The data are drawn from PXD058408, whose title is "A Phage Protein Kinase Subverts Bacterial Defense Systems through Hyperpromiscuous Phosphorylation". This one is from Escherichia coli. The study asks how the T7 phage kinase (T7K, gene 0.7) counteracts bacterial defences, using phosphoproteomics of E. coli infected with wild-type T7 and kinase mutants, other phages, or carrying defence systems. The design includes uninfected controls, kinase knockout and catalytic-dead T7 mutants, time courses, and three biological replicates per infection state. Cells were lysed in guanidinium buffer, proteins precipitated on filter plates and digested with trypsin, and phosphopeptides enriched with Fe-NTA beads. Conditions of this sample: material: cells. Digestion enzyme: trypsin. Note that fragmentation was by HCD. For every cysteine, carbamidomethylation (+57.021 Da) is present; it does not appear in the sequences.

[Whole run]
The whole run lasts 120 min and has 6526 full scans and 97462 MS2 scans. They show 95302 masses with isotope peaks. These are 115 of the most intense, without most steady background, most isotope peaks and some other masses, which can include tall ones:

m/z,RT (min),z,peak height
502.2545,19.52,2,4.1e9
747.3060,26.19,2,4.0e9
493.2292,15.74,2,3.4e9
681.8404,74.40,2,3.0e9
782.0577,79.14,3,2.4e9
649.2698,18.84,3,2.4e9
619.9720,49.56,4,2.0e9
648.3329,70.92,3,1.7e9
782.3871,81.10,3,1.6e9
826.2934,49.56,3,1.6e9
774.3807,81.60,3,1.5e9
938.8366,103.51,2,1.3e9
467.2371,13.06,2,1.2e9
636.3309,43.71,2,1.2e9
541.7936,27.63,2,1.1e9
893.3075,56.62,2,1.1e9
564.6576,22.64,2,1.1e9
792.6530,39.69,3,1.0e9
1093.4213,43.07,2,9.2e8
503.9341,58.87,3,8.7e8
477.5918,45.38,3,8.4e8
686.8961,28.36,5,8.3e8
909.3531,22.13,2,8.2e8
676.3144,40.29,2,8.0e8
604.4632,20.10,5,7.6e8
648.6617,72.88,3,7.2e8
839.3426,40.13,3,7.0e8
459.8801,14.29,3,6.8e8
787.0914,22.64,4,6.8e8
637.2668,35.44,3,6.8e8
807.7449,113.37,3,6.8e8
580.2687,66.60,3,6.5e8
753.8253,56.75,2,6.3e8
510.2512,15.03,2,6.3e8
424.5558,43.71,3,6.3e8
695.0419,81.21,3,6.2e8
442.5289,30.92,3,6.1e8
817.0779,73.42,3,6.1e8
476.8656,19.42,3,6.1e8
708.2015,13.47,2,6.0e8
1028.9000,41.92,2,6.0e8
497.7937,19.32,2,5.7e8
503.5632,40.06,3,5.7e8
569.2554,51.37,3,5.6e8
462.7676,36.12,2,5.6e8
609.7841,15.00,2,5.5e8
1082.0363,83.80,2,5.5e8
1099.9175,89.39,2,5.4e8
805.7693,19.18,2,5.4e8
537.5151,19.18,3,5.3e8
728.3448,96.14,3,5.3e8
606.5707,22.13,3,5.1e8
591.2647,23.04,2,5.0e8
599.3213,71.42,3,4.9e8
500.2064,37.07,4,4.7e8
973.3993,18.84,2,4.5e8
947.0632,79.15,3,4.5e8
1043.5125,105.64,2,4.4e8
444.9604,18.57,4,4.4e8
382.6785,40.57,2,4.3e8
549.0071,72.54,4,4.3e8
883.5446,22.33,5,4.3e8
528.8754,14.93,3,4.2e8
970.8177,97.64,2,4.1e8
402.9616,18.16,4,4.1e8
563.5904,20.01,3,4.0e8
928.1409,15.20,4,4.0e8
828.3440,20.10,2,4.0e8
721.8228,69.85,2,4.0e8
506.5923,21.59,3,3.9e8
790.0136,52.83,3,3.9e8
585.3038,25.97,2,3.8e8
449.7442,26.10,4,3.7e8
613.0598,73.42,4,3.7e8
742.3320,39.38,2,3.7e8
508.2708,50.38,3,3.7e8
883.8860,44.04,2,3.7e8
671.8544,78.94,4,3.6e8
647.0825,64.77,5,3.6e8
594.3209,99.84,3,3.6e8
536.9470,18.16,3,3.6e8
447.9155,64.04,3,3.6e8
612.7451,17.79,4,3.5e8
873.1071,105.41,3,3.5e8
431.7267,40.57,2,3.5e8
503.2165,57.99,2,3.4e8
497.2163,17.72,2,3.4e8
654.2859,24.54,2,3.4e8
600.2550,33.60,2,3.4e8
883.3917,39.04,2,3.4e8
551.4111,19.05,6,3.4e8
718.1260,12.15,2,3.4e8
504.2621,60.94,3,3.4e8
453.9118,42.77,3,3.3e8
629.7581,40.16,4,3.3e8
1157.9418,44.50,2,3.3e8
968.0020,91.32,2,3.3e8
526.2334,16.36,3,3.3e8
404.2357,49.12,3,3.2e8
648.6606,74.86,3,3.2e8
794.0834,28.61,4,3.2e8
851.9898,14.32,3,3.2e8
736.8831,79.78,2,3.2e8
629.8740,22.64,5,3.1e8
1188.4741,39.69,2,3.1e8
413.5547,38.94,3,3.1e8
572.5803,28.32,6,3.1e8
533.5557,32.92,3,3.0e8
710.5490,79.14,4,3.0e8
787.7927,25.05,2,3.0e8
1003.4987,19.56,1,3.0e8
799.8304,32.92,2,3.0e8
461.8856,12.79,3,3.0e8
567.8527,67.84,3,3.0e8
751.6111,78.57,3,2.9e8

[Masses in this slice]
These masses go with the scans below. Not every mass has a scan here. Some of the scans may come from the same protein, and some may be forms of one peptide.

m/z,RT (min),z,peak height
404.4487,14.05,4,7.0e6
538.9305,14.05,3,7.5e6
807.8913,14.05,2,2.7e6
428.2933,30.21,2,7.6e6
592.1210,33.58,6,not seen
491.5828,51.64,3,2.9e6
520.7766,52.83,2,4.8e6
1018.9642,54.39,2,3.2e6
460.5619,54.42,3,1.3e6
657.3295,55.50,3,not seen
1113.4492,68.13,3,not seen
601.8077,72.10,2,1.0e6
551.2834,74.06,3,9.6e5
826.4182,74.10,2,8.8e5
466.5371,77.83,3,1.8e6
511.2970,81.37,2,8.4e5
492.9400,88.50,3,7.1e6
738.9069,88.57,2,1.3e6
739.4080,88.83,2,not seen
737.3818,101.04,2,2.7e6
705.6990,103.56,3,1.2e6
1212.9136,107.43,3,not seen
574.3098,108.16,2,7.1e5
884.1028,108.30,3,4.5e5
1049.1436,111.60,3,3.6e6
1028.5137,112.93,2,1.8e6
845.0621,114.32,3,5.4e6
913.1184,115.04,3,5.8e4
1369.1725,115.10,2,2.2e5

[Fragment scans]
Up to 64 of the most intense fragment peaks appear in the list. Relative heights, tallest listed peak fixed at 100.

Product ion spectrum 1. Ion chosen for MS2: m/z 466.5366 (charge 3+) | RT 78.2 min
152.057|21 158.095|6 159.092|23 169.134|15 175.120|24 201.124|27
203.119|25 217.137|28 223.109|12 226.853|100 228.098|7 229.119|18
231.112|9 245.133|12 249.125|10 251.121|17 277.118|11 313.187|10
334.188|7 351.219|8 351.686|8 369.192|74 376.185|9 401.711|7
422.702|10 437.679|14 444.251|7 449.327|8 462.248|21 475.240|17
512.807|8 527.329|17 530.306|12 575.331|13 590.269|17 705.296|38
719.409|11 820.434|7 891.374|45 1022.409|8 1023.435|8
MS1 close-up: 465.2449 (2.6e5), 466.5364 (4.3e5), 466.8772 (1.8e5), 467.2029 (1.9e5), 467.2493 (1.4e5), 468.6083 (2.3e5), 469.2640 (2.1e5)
Putative peptide: VEFMWDDYHR (confident)
From: GTPase ObgE/CgtA (obgE, P42641) (or a close relative)
Annotation: 158.095: y1-NH3; 159.092: imm W; 175.120: y1; 201.124: a2; 229.119: b2; 376.185: b3; 437.679: y6-NH3²⁺; 475.240: y3; 590.269: y4; 705.296: y5; 891.374: y6; 1022.409: y7

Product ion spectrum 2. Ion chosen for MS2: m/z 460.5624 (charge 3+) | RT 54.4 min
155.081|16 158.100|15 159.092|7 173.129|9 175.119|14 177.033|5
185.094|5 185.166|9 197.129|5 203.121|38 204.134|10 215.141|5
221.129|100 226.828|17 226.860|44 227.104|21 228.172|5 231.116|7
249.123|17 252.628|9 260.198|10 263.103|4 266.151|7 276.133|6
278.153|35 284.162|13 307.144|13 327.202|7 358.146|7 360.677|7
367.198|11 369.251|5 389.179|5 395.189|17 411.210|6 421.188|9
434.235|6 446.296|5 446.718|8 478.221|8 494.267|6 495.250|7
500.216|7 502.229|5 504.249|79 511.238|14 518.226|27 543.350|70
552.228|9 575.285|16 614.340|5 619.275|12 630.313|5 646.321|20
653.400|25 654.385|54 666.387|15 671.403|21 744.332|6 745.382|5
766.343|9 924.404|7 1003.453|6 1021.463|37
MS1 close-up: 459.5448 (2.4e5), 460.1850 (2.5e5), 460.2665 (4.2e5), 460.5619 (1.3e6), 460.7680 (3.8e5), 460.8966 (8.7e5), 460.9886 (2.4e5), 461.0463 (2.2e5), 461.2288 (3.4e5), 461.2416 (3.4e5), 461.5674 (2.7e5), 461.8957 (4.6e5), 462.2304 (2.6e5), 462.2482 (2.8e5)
Putative peptide: MVKPGTFDPEMK (confident)
From: Cell division protein ZipA (zipA, Q8X492)
Annotation: 203.121: a2; 231.116: b2; 252.628: y4²⁺; 278.153: y2; 502.229: y9-H2O²⁺; 504.249: y4; 511.238: y9²⁺; 518.226: PGTFD internal; 575.285: y10²⁺; 619.275: y5; 766.343: y6; 924.404: y8; 1003.453: y9-H2O; 1021.463: y9

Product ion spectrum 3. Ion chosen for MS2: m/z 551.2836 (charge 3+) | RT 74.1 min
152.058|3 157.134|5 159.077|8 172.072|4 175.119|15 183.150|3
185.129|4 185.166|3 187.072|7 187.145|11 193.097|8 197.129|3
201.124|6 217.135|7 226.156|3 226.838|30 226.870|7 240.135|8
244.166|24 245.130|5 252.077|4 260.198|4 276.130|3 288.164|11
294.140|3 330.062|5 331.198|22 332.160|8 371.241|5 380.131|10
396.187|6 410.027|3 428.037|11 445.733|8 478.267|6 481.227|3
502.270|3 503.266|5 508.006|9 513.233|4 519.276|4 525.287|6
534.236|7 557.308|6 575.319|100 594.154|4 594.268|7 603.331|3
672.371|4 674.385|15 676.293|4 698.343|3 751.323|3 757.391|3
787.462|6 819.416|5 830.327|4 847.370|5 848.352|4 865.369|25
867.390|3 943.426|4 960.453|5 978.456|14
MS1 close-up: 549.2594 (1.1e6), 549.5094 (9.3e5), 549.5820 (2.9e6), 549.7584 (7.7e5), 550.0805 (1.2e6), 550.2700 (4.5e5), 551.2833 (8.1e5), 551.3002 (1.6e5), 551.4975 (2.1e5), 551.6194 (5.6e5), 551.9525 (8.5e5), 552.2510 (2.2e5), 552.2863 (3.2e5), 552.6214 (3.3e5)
Putative peptide: EKGDTYGNLVPFSPK (confident)
From: Fe(3+) dicitrate transport protein FecA (fecA, P13036)
Annotation: 172.072: GN internal; 197.129: VP internal; 217.135: PF-CO internal; 226.156: y2-H2O; 240.135: b2-H2O; 244.166: y2; 245.130: PF internal; 288.164: y5²⁺; 331.198: y3; 332.160: PFS internal; 478.267: y4; 513.233: b5-H2O; 557.308: y5-H2O; 575.319: y5; 674.385: y6; 676.293: b6-H2O; 751.323: b7; 787.462: y7; 847.370: b8-H2O; 848.352: b8-NH3; 865.369: b8; 960.453: b9-H2O; 978.456: b9

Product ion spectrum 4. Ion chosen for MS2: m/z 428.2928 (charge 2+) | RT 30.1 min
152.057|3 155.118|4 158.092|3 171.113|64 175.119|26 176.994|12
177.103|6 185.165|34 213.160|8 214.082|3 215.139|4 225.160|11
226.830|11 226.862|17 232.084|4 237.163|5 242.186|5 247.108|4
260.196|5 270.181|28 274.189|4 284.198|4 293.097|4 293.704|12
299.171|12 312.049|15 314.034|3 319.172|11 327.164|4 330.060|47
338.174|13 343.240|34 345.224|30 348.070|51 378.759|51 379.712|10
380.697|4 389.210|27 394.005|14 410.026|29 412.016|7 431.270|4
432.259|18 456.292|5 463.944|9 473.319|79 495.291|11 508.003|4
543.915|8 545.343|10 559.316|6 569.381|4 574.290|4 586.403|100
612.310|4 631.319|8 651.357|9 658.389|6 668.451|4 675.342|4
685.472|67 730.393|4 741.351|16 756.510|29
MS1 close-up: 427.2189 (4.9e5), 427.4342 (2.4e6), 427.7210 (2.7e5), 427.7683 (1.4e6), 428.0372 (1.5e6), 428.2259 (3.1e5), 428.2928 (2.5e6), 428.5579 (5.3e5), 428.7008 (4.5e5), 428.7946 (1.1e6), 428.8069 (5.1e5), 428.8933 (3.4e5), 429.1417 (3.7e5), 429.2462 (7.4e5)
Putative peptide: VAVIKAVR (confident)
From: Large ribosomal subunit protein bL12 (rplL, P0A7K4)
Annotation: 158.092: y1-NH3; 171.113: b2; 175.119: y1; 185.165: VI-CO internal; 213.160: VI internal; 237.163: y4²⁺; 242.186: a3; 270.181: b3; 274.189: y2; 284.198: AVI internal; 293.704: y5²⁺; 343.240: y6²⁺; 345.224: y3; 378.759: y7²⁺; 456.292: y4-NH3; 473.319: y4; 569.381: y5-NH3; 586.403: y5; 668.451: y6-NH3; 685.472: y6; 756.510: y7

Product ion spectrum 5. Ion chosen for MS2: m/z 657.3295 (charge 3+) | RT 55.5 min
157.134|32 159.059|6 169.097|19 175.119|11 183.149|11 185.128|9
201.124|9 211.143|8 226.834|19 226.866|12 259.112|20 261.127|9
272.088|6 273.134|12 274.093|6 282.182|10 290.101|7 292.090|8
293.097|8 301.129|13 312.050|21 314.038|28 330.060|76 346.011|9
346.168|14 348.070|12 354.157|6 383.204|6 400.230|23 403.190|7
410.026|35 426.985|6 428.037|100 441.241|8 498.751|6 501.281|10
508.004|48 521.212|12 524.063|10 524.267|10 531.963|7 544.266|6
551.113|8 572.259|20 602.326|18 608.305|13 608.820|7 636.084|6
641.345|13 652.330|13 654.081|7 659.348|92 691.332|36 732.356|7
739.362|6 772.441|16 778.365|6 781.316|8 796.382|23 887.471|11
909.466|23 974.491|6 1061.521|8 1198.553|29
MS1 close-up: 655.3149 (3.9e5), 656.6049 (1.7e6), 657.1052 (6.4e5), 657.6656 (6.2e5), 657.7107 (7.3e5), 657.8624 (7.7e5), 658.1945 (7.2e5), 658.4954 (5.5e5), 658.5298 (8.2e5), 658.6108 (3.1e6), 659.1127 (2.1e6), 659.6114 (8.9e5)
Putative peptide: AMLHAQSGISSDIGTTPGAR (confident)
From: Uncharacterized protein YjjI (yjjI, P37342)
Annotation: 175.119: y1; 272.088: SSD-H2O internal; 290.101: SSD internal; 383.204: y4-NH3; 400.230: y4; 498.751: b10²⁺; 501.281: y5; 524.267: b5; 602.326: y6; 641.345: y7-H2O; 652.330: b6; 659.348: y7; 739.362: b7; 772.441: y8; 778.365: b8-H2O; 796.382: b8; 887.471: y9; 909.466: b9; 974.491: y10; 1061.521: y11; 1198.553: b12

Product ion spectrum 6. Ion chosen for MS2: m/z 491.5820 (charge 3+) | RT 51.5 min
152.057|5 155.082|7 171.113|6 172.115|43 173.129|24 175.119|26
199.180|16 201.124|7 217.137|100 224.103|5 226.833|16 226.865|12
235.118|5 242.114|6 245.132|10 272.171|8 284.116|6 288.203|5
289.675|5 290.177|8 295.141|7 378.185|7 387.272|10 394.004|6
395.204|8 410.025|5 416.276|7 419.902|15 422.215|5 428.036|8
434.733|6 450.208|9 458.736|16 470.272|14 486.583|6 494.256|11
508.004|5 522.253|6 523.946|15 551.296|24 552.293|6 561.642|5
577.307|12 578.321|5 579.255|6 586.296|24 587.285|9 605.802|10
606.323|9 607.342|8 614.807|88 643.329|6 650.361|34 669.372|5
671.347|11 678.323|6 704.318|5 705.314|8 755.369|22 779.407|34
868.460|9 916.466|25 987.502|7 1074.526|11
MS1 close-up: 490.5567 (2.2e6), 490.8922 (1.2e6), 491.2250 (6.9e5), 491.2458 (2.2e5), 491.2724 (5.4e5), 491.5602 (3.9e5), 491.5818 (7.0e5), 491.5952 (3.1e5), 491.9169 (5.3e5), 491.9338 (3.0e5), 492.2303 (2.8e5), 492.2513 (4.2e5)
Putative peptide: MIGPSAHEVGVGYR (confident)
From: Fe(3+) dicitrate transport protein FecA (fecA, P13036)
Annotation: 155.082: GP internal; 171.113: IG internal; 175.119: y1; 217.137: a2; 224.103: GPS-H2O internal; 242.114: GPS internal; 245.132: b2; 395.204: y3; 458.736: y8²⁺; 494.256: y9²⁺; 551.296: y5; 586.296: y11²⁺; 605.802: y12-H2O²⁺; 614.807: y12²⁺; 650.361: y6; 671.347: y13²⁺; 779.407: y7; 916.466: y8; 987.502: y9; 1074.526: y10

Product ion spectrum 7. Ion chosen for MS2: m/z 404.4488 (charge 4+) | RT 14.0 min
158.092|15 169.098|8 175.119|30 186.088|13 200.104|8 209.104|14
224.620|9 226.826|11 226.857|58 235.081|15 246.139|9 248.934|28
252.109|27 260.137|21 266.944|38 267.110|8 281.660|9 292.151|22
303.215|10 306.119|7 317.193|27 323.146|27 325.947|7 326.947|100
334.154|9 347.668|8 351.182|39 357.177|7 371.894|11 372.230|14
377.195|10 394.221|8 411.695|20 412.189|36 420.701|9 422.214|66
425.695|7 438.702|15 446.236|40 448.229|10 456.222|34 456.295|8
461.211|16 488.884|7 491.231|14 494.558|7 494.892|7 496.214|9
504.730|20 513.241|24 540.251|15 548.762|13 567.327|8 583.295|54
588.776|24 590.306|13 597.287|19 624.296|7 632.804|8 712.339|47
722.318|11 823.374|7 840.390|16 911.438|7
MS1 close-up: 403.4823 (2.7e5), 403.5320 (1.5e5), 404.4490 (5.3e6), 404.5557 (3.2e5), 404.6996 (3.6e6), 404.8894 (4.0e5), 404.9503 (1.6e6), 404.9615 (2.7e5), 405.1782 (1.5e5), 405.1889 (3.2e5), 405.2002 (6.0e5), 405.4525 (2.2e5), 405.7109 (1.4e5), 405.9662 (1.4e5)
Putative peptide: VNHAPANAQEHEAAR (confident)
From: Cell division protein ZipA (zipA, Q8X492)
Annotation: 158.092: y1-NH3; 169.098: AP internal; 175.119: y1; 186.088: AN internal; 200.104: AQ internal; 209.104: HA internal; 252.109: NH internal; 260.137: b5²⁺; 267.110: EH internal; 292.151: y5²⁺; 317.193: y3; 323.146: NHA internal; 334.154: b3-NH3; 347.668: y6-H2O²⁺; 377.195: HAPA internal; 394.221: a4; 411.695: y7-H2O²⁺; 412.189: y7-NH3²⁺; 420.701: y7²⁺; 422.214: b4; 446.236: y4; 456.222: y8²⁺; 504.730: y9-NH3²⁺; 513.241: y9²⁺; 540.251: y10-NH3²⁺; 548.762: y10²⁺; 583.295: y5; 588.776: y11-NH3²⁺; 590.306: b6; 597.287: y11²⁺; 624.296: y12-NH3²⁺; 632.804: y12²⁺; 712.339: y6; 823.374: y7-NH3; 840.390: y7; 911.438: y8

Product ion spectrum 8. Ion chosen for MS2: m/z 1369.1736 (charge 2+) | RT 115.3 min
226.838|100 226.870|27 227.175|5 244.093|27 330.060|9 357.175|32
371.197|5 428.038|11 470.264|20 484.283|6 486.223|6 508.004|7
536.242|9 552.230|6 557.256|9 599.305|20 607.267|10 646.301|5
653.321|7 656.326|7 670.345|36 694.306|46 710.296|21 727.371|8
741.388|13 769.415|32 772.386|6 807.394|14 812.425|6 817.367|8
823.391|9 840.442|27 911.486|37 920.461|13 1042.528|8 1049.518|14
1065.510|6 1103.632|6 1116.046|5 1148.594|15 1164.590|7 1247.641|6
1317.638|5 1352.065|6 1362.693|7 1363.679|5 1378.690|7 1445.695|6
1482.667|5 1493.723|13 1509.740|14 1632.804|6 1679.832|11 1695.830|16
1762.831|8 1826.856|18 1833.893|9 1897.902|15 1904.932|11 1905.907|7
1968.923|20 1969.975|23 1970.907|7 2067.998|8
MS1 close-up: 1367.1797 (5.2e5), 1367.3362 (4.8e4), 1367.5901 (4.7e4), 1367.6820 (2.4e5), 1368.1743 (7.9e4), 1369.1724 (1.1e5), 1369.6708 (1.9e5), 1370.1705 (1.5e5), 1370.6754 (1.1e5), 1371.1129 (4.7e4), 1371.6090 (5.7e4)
Putative peptide: DQIIEAVAAMSVM[Oxidation]DVVELISAMEEK (probable)
From: Large ribosomal subunit protein bL12 (rplL, P0A7K4)
Annotation: 227.175: II internal; 244.093: b2; 357.175: b3; 371.197: EAVA internal; 470.264: b4; 536.242: y4; 599.305: b5; 607.267: y5; 653.321: b6-NH3; 670.345: b6; 694.306: y6; 769.415: b7; 807.394: y7; 840.442: b8; 911.486: b9; 920.461: y8; 1042.528: b10; 1049.518: y9; 1148.594: y10; 1247.641: y11; 1362.693: y12; 1509.740: y13; 1695.830: y15; 1826.856: y16; 1833.893: y17-CH4SO; 1897.902: y17; 1904.932: y18-CH4SO; 1968.923: y18; 2067.998: y19

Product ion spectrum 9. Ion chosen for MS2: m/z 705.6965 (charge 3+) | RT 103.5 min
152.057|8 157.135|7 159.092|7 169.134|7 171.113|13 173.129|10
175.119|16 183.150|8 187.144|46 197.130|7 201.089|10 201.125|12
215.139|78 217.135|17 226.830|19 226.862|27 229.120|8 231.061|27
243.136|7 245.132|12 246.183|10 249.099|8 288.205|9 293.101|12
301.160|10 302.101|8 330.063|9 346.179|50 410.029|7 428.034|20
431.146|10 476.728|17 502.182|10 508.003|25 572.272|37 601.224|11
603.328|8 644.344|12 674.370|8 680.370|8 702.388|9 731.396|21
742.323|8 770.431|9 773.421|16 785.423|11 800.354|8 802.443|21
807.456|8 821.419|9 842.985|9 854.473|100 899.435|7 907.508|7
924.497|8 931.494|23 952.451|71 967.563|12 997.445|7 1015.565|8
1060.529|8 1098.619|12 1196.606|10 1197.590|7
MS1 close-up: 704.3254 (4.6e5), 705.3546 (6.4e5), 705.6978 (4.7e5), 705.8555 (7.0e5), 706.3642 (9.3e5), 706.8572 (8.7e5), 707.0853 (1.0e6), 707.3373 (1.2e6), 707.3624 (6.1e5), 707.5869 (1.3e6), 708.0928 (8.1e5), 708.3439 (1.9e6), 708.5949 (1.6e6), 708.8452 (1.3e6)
Putative peptide: DDAEALKKALEEAGAEVEVK (confident)
From: Large ribosomal subunit protein bL12 (rplL, P0A7K4)
Annotation: 231.061: b2; 246.183: y2; 302.101: b3; 431.146: b4; 502.182: b5; 603.328: y5; 674.370: y6; 731.396: y7; 785.423: y8-NH3; 802.443: y8; 807.456: y15²⁺; 821.419: b16²⁺; 842.985: y16²⁺; 907.508: y17²⁺; 924.497: b9-H2O; 931.494: y9; 1060.529: y10

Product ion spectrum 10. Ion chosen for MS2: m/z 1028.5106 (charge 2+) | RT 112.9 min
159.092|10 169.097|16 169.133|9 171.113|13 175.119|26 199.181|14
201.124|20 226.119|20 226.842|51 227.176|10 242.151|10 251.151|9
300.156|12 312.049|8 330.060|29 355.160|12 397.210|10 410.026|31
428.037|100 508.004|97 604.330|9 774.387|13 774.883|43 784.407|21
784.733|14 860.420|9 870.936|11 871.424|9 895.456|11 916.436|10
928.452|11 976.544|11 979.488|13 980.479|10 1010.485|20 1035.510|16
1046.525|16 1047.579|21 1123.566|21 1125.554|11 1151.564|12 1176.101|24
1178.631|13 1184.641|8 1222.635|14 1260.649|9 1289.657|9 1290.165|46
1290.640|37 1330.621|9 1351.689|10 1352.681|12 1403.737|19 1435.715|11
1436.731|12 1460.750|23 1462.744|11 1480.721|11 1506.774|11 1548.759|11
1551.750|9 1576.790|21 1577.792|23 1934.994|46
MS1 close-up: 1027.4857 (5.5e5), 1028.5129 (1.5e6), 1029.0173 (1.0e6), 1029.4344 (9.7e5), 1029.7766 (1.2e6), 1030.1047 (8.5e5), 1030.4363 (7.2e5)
Putative peptide: VAYDFGPQMADLNLAFGVK (probable)
From: Fe(3+) dicitrate transport protein FecA (fecA, P13036)
Annotation: 171.113: b2; 976.544: y9; 1047.579: y10; 1178.631: y11; 1289.657: y12-NH3; 1403.737: y13; 1460.750: y14

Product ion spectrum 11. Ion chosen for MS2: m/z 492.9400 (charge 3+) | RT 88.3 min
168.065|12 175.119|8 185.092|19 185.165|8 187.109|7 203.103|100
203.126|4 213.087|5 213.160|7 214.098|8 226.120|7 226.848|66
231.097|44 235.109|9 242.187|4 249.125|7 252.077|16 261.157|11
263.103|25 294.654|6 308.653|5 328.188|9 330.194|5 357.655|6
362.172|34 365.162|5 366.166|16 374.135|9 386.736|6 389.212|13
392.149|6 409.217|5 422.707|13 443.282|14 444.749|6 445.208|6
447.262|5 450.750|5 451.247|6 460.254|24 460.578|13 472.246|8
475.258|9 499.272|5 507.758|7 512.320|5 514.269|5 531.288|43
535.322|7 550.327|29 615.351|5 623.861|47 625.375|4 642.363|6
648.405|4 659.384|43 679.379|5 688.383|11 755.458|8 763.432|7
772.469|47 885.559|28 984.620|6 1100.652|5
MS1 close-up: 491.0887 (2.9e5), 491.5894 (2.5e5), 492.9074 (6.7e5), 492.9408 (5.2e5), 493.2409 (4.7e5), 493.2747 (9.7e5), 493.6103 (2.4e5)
Putative peptide: TEFDVILKAAGANK (confident)
From: Large ribosomal subunit protein bL12 (rplL, P0A7K4)
Annotation: 185.165: VI-CO internal; 203.103: a2; 213.087: b2-H2O; 213.160: VI internal; 231.097: b2; 235.109: FD-CO internal; 242.187: LK internal; 261.157: y2; 263.103: FD internal; 328.188: DVI internal; 330.194: y7²⁺; 362.172: FDV internal; 386.736: y8²⁺; 389.212: y4; 443.282: y9²⁺; 460.254: y5; 475.258: FDVI internal; 514.269: y6-NH3; 531.288: y6; 550.327: y11²⁺; 615.351: y12-NH3²⁺; 623.861: y12²⁺; 642.363: y7-NH3; 659.384: y7; 679.379: y13-H2O²⁺; 688.383: y13²⁺; 772.469: y8; 885.559: y9; 984.620: y10

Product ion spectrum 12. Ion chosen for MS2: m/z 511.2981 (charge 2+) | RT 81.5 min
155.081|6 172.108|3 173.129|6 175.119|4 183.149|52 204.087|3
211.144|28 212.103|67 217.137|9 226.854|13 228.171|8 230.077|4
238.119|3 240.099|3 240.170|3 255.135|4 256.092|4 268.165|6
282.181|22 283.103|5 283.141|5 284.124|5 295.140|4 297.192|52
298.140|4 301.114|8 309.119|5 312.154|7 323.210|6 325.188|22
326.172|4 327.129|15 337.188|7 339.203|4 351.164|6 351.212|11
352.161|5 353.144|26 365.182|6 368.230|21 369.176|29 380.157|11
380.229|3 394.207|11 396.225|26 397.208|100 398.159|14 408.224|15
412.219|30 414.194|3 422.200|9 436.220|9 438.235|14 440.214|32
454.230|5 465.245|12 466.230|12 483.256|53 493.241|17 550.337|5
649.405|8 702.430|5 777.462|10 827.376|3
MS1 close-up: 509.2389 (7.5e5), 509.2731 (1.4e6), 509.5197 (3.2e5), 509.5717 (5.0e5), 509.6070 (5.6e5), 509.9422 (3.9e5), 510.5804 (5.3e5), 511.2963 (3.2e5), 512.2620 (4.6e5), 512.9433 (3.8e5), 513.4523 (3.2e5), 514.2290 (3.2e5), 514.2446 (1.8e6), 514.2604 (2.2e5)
Putative peptide: MLQVYLVR (probable)
From: Probable phosphoglycerate mutase GpmB (gpmB, P0A7A3)
Annotation: 175.119: y1; 217.137: a2; 550.337: y4; 649.405: y5; 777.462: y6

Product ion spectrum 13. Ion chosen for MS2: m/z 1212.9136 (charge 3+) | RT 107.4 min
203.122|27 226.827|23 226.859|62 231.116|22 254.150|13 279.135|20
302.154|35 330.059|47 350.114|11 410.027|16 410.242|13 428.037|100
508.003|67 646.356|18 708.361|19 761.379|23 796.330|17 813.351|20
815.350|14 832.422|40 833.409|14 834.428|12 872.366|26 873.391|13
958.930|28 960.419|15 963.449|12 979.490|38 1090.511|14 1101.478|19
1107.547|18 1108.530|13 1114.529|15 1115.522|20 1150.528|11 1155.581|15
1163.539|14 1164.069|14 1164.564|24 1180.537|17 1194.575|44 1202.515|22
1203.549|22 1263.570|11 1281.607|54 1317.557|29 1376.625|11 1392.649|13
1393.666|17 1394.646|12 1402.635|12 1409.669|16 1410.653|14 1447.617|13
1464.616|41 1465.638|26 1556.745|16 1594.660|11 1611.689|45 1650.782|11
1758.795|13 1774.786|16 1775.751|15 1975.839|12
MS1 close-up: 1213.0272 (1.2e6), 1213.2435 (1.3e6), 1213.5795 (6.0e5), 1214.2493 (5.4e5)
Putative peptide: GTLGVDYKPGNWTFNLNSDFQSSQFADNANTVK isolated at M+1 (likely); alternatively GTLGVDYKPGNWTFNLN[Deamidated]SDFQSSQFADNANTVK (unlikely)
From: Fe(3+) dicitrate transport protein FecA (fecA, P13036)
Annotation (first sequence): 254.150: b3-H2O; 410.242: b5-H2O; 646.356: y6; 761.379: y7; 832.422: y8; 834.428: b8; 979.490: y9; 1090.511: y10-NH3; 1107.547: y10; 1115.522: y20-NH3²⁺; 1194.575: y11; 1281.607: y12; 1392.649: y13-NH3; 1393.666: b25-H2O²⁺; 1402.635: b25²⁺; 1409.669: y13; 1556.745: y14; 1650.782: b15; 1758.795: y16

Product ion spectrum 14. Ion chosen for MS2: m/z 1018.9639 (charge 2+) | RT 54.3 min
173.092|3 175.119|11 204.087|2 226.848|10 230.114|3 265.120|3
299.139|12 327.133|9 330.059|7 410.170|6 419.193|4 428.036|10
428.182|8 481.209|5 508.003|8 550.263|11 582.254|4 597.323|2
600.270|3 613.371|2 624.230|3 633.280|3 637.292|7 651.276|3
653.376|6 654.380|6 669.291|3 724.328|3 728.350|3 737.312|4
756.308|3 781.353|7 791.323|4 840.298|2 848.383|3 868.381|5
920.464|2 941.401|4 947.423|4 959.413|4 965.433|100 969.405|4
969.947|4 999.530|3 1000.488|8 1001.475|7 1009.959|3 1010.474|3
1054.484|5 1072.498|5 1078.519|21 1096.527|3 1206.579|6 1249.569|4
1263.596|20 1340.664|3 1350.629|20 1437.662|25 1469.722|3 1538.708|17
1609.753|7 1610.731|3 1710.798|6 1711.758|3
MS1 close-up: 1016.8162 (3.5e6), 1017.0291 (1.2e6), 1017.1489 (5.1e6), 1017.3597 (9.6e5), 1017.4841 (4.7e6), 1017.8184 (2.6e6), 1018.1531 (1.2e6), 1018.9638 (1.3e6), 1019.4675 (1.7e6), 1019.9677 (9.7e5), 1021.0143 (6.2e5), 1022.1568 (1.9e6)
Putative peptide: YYTATSSGQLPSGSSPYDR (confident)
From: Fe(3+) dicitrate transport protein FecA (fecA, P13036)
Annotation: 173.092: TA internal; 175.119: y1; 265.120: YT internal; 299.139: a2; 327.133: b2; 410.170: b3-H2O; 428.182: b3; 481.209: b4-H2O; 550.263: y4; 582.254: b5-H2O; 600.270: b5; 637.292: y5; 669.291: b6-H2O; 724.328: y6; 781.353: y7; 868.381: y8; 941.401: b9-H2O; 947.423: y9-H2O; 959.413: b9; 965.433: y9; 1009.959: prec-H2O²⁺; 1054.484: b10-H2O; 1072.498: b10; 1078.519: y10; 1206.579: y11; 1263.596: y12; 1350.629: y13; 1437.662: y14; 1538.708: y15; 1609.753: y16; 1710.798: y17

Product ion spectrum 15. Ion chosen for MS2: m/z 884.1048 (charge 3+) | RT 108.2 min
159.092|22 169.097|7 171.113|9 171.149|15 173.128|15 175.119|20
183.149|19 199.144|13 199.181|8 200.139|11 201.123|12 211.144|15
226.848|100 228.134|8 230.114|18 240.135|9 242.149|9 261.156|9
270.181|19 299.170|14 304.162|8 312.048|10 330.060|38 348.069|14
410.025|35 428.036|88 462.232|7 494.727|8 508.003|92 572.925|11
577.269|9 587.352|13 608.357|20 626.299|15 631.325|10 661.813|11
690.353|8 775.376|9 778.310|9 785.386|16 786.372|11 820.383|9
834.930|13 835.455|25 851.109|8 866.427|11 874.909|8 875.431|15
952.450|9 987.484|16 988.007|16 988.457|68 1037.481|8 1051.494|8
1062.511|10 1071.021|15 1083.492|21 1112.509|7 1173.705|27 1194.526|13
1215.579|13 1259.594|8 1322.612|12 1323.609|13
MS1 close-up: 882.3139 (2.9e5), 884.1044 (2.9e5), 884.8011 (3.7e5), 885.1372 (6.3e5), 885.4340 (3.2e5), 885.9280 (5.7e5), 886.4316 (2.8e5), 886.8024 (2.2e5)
Putative peptide: APIEFEHGAMPAAINLPLMNNDER (probable)
From: tRNA 2-selenouridine synthase (selU, P33667)
Annotation: 169.097: b2; 175.119: y1; 304.162: y2; 494.727: y8²⁺; 626.299: b12²⁺; 661.813: b13²⁺; 775.376: b15²⁺; 778.310: y6; 952.450: b9; 988.457: y8; 1083.492: b10; 1215.579: y10; 1322.612: b13; 1323.609: b13 13C

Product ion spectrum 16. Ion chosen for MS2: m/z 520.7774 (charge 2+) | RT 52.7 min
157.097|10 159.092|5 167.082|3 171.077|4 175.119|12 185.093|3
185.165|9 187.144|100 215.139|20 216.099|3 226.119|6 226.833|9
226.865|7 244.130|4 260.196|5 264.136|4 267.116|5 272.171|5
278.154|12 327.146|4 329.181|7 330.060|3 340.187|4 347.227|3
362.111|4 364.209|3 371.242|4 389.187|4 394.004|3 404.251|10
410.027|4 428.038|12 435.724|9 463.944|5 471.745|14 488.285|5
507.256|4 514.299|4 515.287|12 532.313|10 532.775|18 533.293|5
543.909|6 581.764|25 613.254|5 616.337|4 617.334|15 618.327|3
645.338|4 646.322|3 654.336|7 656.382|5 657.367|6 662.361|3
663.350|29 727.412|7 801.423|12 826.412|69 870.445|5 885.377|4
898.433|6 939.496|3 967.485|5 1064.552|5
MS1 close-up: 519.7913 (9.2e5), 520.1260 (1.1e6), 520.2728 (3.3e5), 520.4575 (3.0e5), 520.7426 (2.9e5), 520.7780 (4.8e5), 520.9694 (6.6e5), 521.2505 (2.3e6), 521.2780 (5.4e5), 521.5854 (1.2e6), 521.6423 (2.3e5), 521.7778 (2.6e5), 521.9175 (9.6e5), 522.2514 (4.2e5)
Putative peptide: TLYMQGSLK (confident)
From: Fe(3+) dicitrate transport protein FecA (fecA, P13036)
Annotation: 187.144: a2; 215.139: b2; 260.196: y2; 347.227: y3; 404.251: y4; 514.299: y5-H2O; 515.287: y5-NH3; 532.313: y5; 645.338: y6-H2O; 646.322: y6-NH3; 663.350: y6; 826.412: y7; 939.496: y8

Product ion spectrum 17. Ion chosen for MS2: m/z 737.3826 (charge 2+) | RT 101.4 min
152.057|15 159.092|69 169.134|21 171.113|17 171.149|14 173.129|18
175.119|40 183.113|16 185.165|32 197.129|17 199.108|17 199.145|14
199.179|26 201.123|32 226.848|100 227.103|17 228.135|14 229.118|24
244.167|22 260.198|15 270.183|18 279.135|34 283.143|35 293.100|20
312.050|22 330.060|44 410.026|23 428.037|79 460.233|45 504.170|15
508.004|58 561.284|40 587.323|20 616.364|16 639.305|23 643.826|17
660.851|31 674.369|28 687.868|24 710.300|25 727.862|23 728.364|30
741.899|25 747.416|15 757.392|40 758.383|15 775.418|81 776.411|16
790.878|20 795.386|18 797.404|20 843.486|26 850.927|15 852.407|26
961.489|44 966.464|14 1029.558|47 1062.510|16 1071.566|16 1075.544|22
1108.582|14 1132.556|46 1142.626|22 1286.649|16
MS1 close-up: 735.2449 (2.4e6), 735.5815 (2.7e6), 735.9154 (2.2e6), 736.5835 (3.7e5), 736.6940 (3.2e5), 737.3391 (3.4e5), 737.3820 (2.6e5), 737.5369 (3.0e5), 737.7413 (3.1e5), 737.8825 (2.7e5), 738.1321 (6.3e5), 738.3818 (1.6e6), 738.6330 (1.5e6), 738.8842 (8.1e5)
Putative peptide: IDIGNWTITPGMR (confident)
From: Fe(3+) dicitrate transport protein FecA (fecA, P13036)
Annotation: 159.092: imm W; 175.119: y1; 201.123: a2; 229.118: b2; 460.233: y4; 561.284: y5; 674.369: y6; 728.364: prec-H2O²⁺; 757.392: y7-H2O; 758.383: y7-NH3; 775.418: y7; 961.489: y8; 1075.544: y9; 1132.556: y10

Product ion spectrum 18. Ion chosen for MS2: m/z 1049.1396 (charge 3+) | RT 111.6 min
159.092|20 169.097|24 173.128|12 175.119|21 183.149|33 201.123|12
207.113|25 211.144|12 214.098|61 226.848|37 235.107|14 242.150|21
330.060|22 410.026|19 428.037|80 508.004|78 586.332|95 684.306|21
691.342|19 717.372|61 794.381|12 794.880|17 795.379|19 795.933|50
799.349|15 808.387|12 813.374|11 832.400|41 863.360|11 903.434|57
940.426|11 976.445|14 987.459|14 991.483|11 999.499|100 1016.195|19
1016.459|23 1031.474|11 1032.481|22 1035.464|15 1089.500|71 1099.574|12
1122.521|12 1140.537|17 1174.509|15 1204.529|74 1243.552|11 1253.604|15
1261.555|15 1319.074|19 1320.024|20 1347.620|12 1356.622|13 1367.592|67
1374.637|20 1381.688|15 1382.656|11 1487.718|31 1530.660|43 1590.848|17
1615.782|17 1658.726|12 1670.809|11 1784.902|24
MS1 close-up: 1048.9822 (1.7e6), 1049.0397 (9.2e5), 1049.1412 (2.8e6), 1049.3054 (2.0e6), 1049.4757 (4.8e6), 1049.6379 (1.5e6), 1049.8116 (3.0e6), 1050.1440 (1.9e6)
Putative peptide: YAPDEVHTFNSLLQYYDGEADMPGGLSR (probable)
From: Fe(3+) dicitrate transport protein FecA (fecA, P13036)
Annotation: 169.097: AP internal; 173.128: SL-CO internal; 175.119: y1; 201.123: SL internal; 207.113: a2; 235.107: b2; 242.150: LQ internal; 586.332: y6; 684.306: y13²⁺; 717.372: y7; 808.387: b14²⁺; 832.400: y8; 903.434: y9; 1032.481: y10; 1089.500: y11; 1174.509: b10; 1204.529: y12; 1243.552: b11-H2O; 1261.555: b11; 1356.622: b12-H2O; 1367.592: y13; 1374.637: b12; 1487.718: b13; 1530.660: y14; 1615.782: b14; 1658.726: y15

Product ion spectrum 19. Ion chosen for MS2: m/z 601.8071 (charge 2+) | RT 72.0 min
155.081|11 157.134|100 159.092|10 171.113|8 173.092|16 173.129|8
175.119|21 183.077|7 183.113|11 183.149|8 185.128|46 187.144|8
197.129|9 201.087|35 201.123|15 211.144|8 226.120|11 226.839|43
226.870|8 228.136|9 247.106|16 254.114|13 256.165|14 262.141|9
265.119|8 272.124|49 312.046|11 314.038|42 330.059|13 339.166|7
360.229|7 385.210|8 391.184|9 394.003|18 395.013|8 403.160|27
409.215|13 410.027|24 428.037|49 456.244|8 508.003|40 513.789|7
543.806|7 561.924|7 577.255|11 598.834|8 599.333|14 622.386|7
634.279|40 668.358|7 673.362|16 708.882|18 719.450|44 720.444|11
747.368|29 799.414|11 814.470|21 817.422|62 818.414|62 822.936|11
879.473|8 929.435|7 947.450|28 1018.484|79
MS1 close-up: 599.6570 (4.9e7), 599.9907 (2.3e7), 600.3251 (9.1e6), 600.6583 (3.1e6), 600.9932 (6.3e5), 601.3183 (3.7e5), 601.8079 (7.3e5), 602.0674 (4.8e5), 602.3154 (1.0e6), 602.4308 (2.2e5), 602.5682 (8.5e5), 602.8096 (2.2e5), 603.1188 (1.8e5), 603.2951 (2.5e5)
Putative peptide: AIAEALGWEDK (confident)
From: GTPase ObgE/CgtA (obgE, P42641) (or a close relative)
Annotation: 157.134: a2; 159.092: imm W; 185.128: b2; 254.114: AEA-H2O internal; 256.165: b3; 262.141: y2; 272.124: AEA internal; 385.210: b4; 391.184: y3; 456.244: b5; 577.255: y4; 634.279: y5; 747.368: y6; 818.414: y7; 929.435: y8-H2O; 947.450: y8; 1018.484: y9

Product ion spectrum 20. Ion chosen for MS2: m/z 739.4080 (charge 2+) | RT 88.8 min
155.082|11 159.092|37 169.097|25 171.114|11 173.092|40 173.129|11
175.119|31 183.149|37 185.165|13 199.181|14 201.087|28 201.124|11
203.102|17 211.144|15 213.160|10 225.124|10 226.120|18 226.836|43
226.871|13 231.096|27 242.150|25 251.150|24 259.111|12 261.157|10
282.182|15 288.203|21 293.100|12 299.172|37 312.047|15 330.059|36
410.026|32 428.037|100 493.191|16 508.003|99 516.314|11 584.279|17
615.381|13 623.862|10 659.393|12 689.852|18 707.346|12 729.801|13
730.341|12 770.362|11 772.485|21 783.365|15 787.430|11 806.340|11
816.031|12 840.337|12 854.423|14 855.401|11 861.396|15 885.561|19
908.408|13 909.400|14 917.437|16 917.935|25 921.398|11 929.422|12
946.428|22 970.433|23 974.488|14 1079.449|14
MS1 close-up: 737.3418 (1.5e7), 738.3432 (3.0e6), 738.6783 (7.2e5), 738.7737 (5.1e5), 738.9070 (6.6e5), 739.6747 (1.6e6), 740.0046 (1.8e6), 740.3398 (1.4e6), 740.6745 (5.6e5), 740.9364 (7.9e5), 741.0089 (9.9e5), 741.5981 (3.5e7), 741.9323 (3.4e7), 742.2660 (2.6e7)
Putative peptide: unidentified

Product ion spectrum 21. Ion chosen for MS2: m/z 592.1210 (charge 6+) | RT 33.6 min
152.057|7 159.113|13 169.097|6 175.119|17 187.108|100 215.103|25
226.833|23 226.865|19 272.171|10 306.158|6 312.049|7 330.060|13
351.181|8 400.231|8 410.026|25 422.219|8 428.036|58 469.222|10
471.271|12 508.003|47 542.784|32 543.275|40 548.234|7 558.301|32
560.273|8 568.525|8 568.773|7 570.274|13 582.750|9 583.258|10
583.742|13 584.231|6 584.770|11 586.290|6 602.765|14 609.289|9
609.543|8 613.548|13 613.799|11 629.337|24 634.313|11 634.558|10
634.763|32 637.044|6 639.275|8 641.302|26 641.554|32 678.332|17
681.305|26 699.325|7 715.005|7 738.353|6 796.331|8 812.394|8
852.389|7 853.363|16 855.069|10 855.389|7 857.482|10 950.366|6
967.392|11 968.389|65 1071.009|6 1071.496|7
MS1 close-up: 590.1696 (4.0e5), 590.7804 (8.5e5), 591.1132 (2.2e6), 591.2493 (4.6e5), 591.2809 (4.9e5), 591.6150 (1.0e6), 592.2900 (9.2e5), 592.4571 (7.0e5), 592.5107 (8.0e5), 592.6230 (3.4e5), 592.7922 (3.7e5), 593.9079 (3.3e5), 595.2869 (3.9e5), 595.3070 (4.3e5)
Putative peptide: VNHAPANAQEHEAARPSPQHQYQPPYASAQPR (probable)
From: Cell division protein ZipA (zipA, Q8X492)
Annotation: 175.119: y1; 272.171: y2; 351.181: b3; 400.231: y3; 422.219: b4; 471.271: y4; 558.301: y5; 629.337: y6; 715.005: b20³⁺

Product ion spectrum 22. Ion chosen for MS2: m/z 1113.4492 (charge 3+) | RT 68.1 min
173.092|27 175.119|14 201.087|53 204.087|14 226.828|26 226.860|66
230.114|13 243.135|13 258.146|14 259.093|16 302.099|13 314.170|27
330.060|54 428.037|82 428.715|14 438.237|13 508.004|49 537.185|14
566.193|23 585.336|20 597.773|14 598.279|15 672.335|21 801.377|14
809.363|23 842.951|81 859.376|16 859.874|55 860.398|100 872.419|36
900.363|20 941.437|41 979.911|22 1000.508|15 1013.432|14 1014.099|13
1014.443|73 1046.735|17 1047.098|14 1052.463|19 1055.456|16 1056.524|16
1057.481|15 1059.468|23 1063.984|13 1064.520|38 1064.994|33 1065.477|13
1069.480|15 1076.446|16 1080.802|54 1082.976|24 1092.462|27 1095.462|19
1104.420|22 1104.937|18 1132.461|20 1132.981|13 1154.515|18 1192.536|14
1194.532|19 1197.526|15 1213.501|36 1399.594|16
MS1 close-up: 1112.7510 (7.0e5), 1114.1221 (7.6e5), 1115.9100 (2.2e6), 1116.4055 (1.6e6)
Putative peptide: unidentified

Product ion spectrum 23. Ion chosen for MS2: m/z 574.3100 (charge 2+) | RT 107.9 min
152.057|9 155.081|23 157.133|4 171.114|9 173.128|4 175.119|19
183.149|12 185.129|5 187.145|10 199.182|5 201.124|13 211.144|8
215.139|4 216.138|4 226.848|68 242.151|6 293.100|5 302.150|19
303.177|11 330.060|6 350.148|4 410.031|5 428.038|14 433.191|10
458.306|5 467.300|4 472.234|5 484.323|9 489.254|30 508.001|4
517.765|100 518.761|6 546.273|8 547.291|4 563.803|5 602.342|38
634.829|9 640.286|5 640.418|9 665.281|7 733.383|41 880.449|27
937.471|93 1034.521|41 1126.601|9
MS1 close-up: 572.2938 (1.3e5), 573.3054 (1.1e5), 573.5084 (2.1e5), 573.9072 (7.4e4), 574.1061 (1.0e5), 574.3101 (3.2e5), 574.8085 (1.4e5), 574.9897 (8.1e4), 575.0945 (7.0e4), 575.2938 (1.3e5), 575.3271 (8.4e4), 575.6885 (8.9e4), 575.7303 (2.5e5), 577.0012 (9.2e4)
Putative peptide: IPGFMLWGAR (confident)
From: Fe(3+) dicitrate transport protein FecA (fecA, P13036)
Annotation: 155.081: PG internal; 175.119: y1; 183.149: a2; 211.144: b2; 302.150: PGF internal; 303.177: y3; 433.191: PGFM internal; 472.234: y4-NH3; 489.254: y4; 517.765: y9²⁺; 546.273: b5; 602.342: y5; 733.383: y6; 880.449: y7; 937.471: y8; 1034.521: y9

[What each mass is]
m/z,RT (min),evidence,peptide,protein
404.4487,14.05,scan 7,VNHAPANAQEHEAAR,zipA
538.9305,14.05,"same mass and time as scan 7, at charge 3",VNHAPANAQEHEAAR,zipA
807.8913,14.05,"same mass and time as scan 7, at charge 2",VNHAPANAQEHEAAR,zipA
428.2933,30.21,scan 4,VAVIKAVR,rplL
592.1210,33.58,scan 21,VNHAPANAQEHEAARPSPQHQYQPPYASAQPR,zipA
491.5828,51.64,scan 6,MIGPSAHEVGVGYR,fecA
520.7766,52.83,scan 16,TLYMQGSLK,fecA
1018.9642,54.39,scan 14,YYTATSSGQLPSGSSPYDR,fecA
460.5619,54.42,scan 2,MVKPGTFDPEMK,zipA
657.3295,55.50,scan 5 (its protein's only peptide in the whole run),AMLHAQSGISSDIGTTPGAR,yjjI (rests on one peptide)
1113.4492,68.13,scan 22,unlabelled,-
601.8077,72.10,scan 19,AIAEALGWEDK,obgE (or a close relative)
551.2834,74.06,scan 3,EKGDTYGNLVPFSPK,fecA
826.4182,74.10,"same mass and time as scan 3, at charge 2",EKGDTYGNLVPFSPK,fecA
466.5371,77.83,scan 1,VEFMWDDYHR,obgE (or a close relative)
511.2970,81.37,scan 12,MLQVYLVR,gpmB
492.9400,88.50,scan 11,TEFDVILKAAGANK,rplL
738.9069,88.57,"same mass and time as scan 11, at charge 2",TEFDVILKAAGANK,rplL
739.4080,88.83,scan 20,unlabelled,-
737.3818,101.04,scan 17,IDIGNWTITPGMR,fecA
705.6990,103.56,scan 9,DDAEALKKALEEAGAEVEVK,rplL
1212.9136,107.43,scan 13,GTLGVDYKPGNWTFNLNSDFQSSQFADNANTVK isolated at M+1 (uncertain),fecA
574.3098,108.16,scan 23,IPGFMLWGAR,fecA
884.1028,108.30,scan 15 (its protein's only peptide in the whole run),APIEFEHGAMPAAINLPLMNNDER,selU (rests on one peptide)
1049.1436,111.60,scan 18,YAPDEVHTFNSLLQYYDGEADMPGGLSR,fecA
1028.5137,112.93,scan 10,VAYDFGPQMADLNLAFGVK,fecA
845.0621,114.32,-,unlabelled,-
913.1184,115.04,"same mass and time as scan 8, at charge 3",DQIIEAVAAMSVM[Oxidation]DVVELISAMEEK,rplL
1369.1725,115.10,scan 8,DQIIEAVAAMSVM[Oxidation]DVVELISAMEEK,rplL

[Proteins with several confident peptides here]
- Scans 1 and 19: 2 peptides of GTPase ObgE/CgtA (obgE, P42641). These scans cover residues 299-309 and 349-358 of its 390 residues. Each could also come from a close relative.
- Scans 2, 7 and 21: 3 peptides of Cell division protein ZipA (zipA, Q8X492). These scans cover residues 71-102 and 248-259 of its 328 residues.
- Scans 3, 6, 10, 13, 14, 16, 17, 18 and 23: 9 peptides of Fe(3+) dicitrate transport protein FecA (fecA, P13036). These scans cover residues 322-349, 429-442, 453-471, 488-500, 652-666, 669-701, 711-739 and 765-773 of its 774 residues.
- Scans 4, 8, 9 and 11: 4 peptides of Large ribosomal subunit protein bL12 (rplL, P0A7K4). These scans cover residues 6-30, 53-74 and 102-121 of its 121 residues.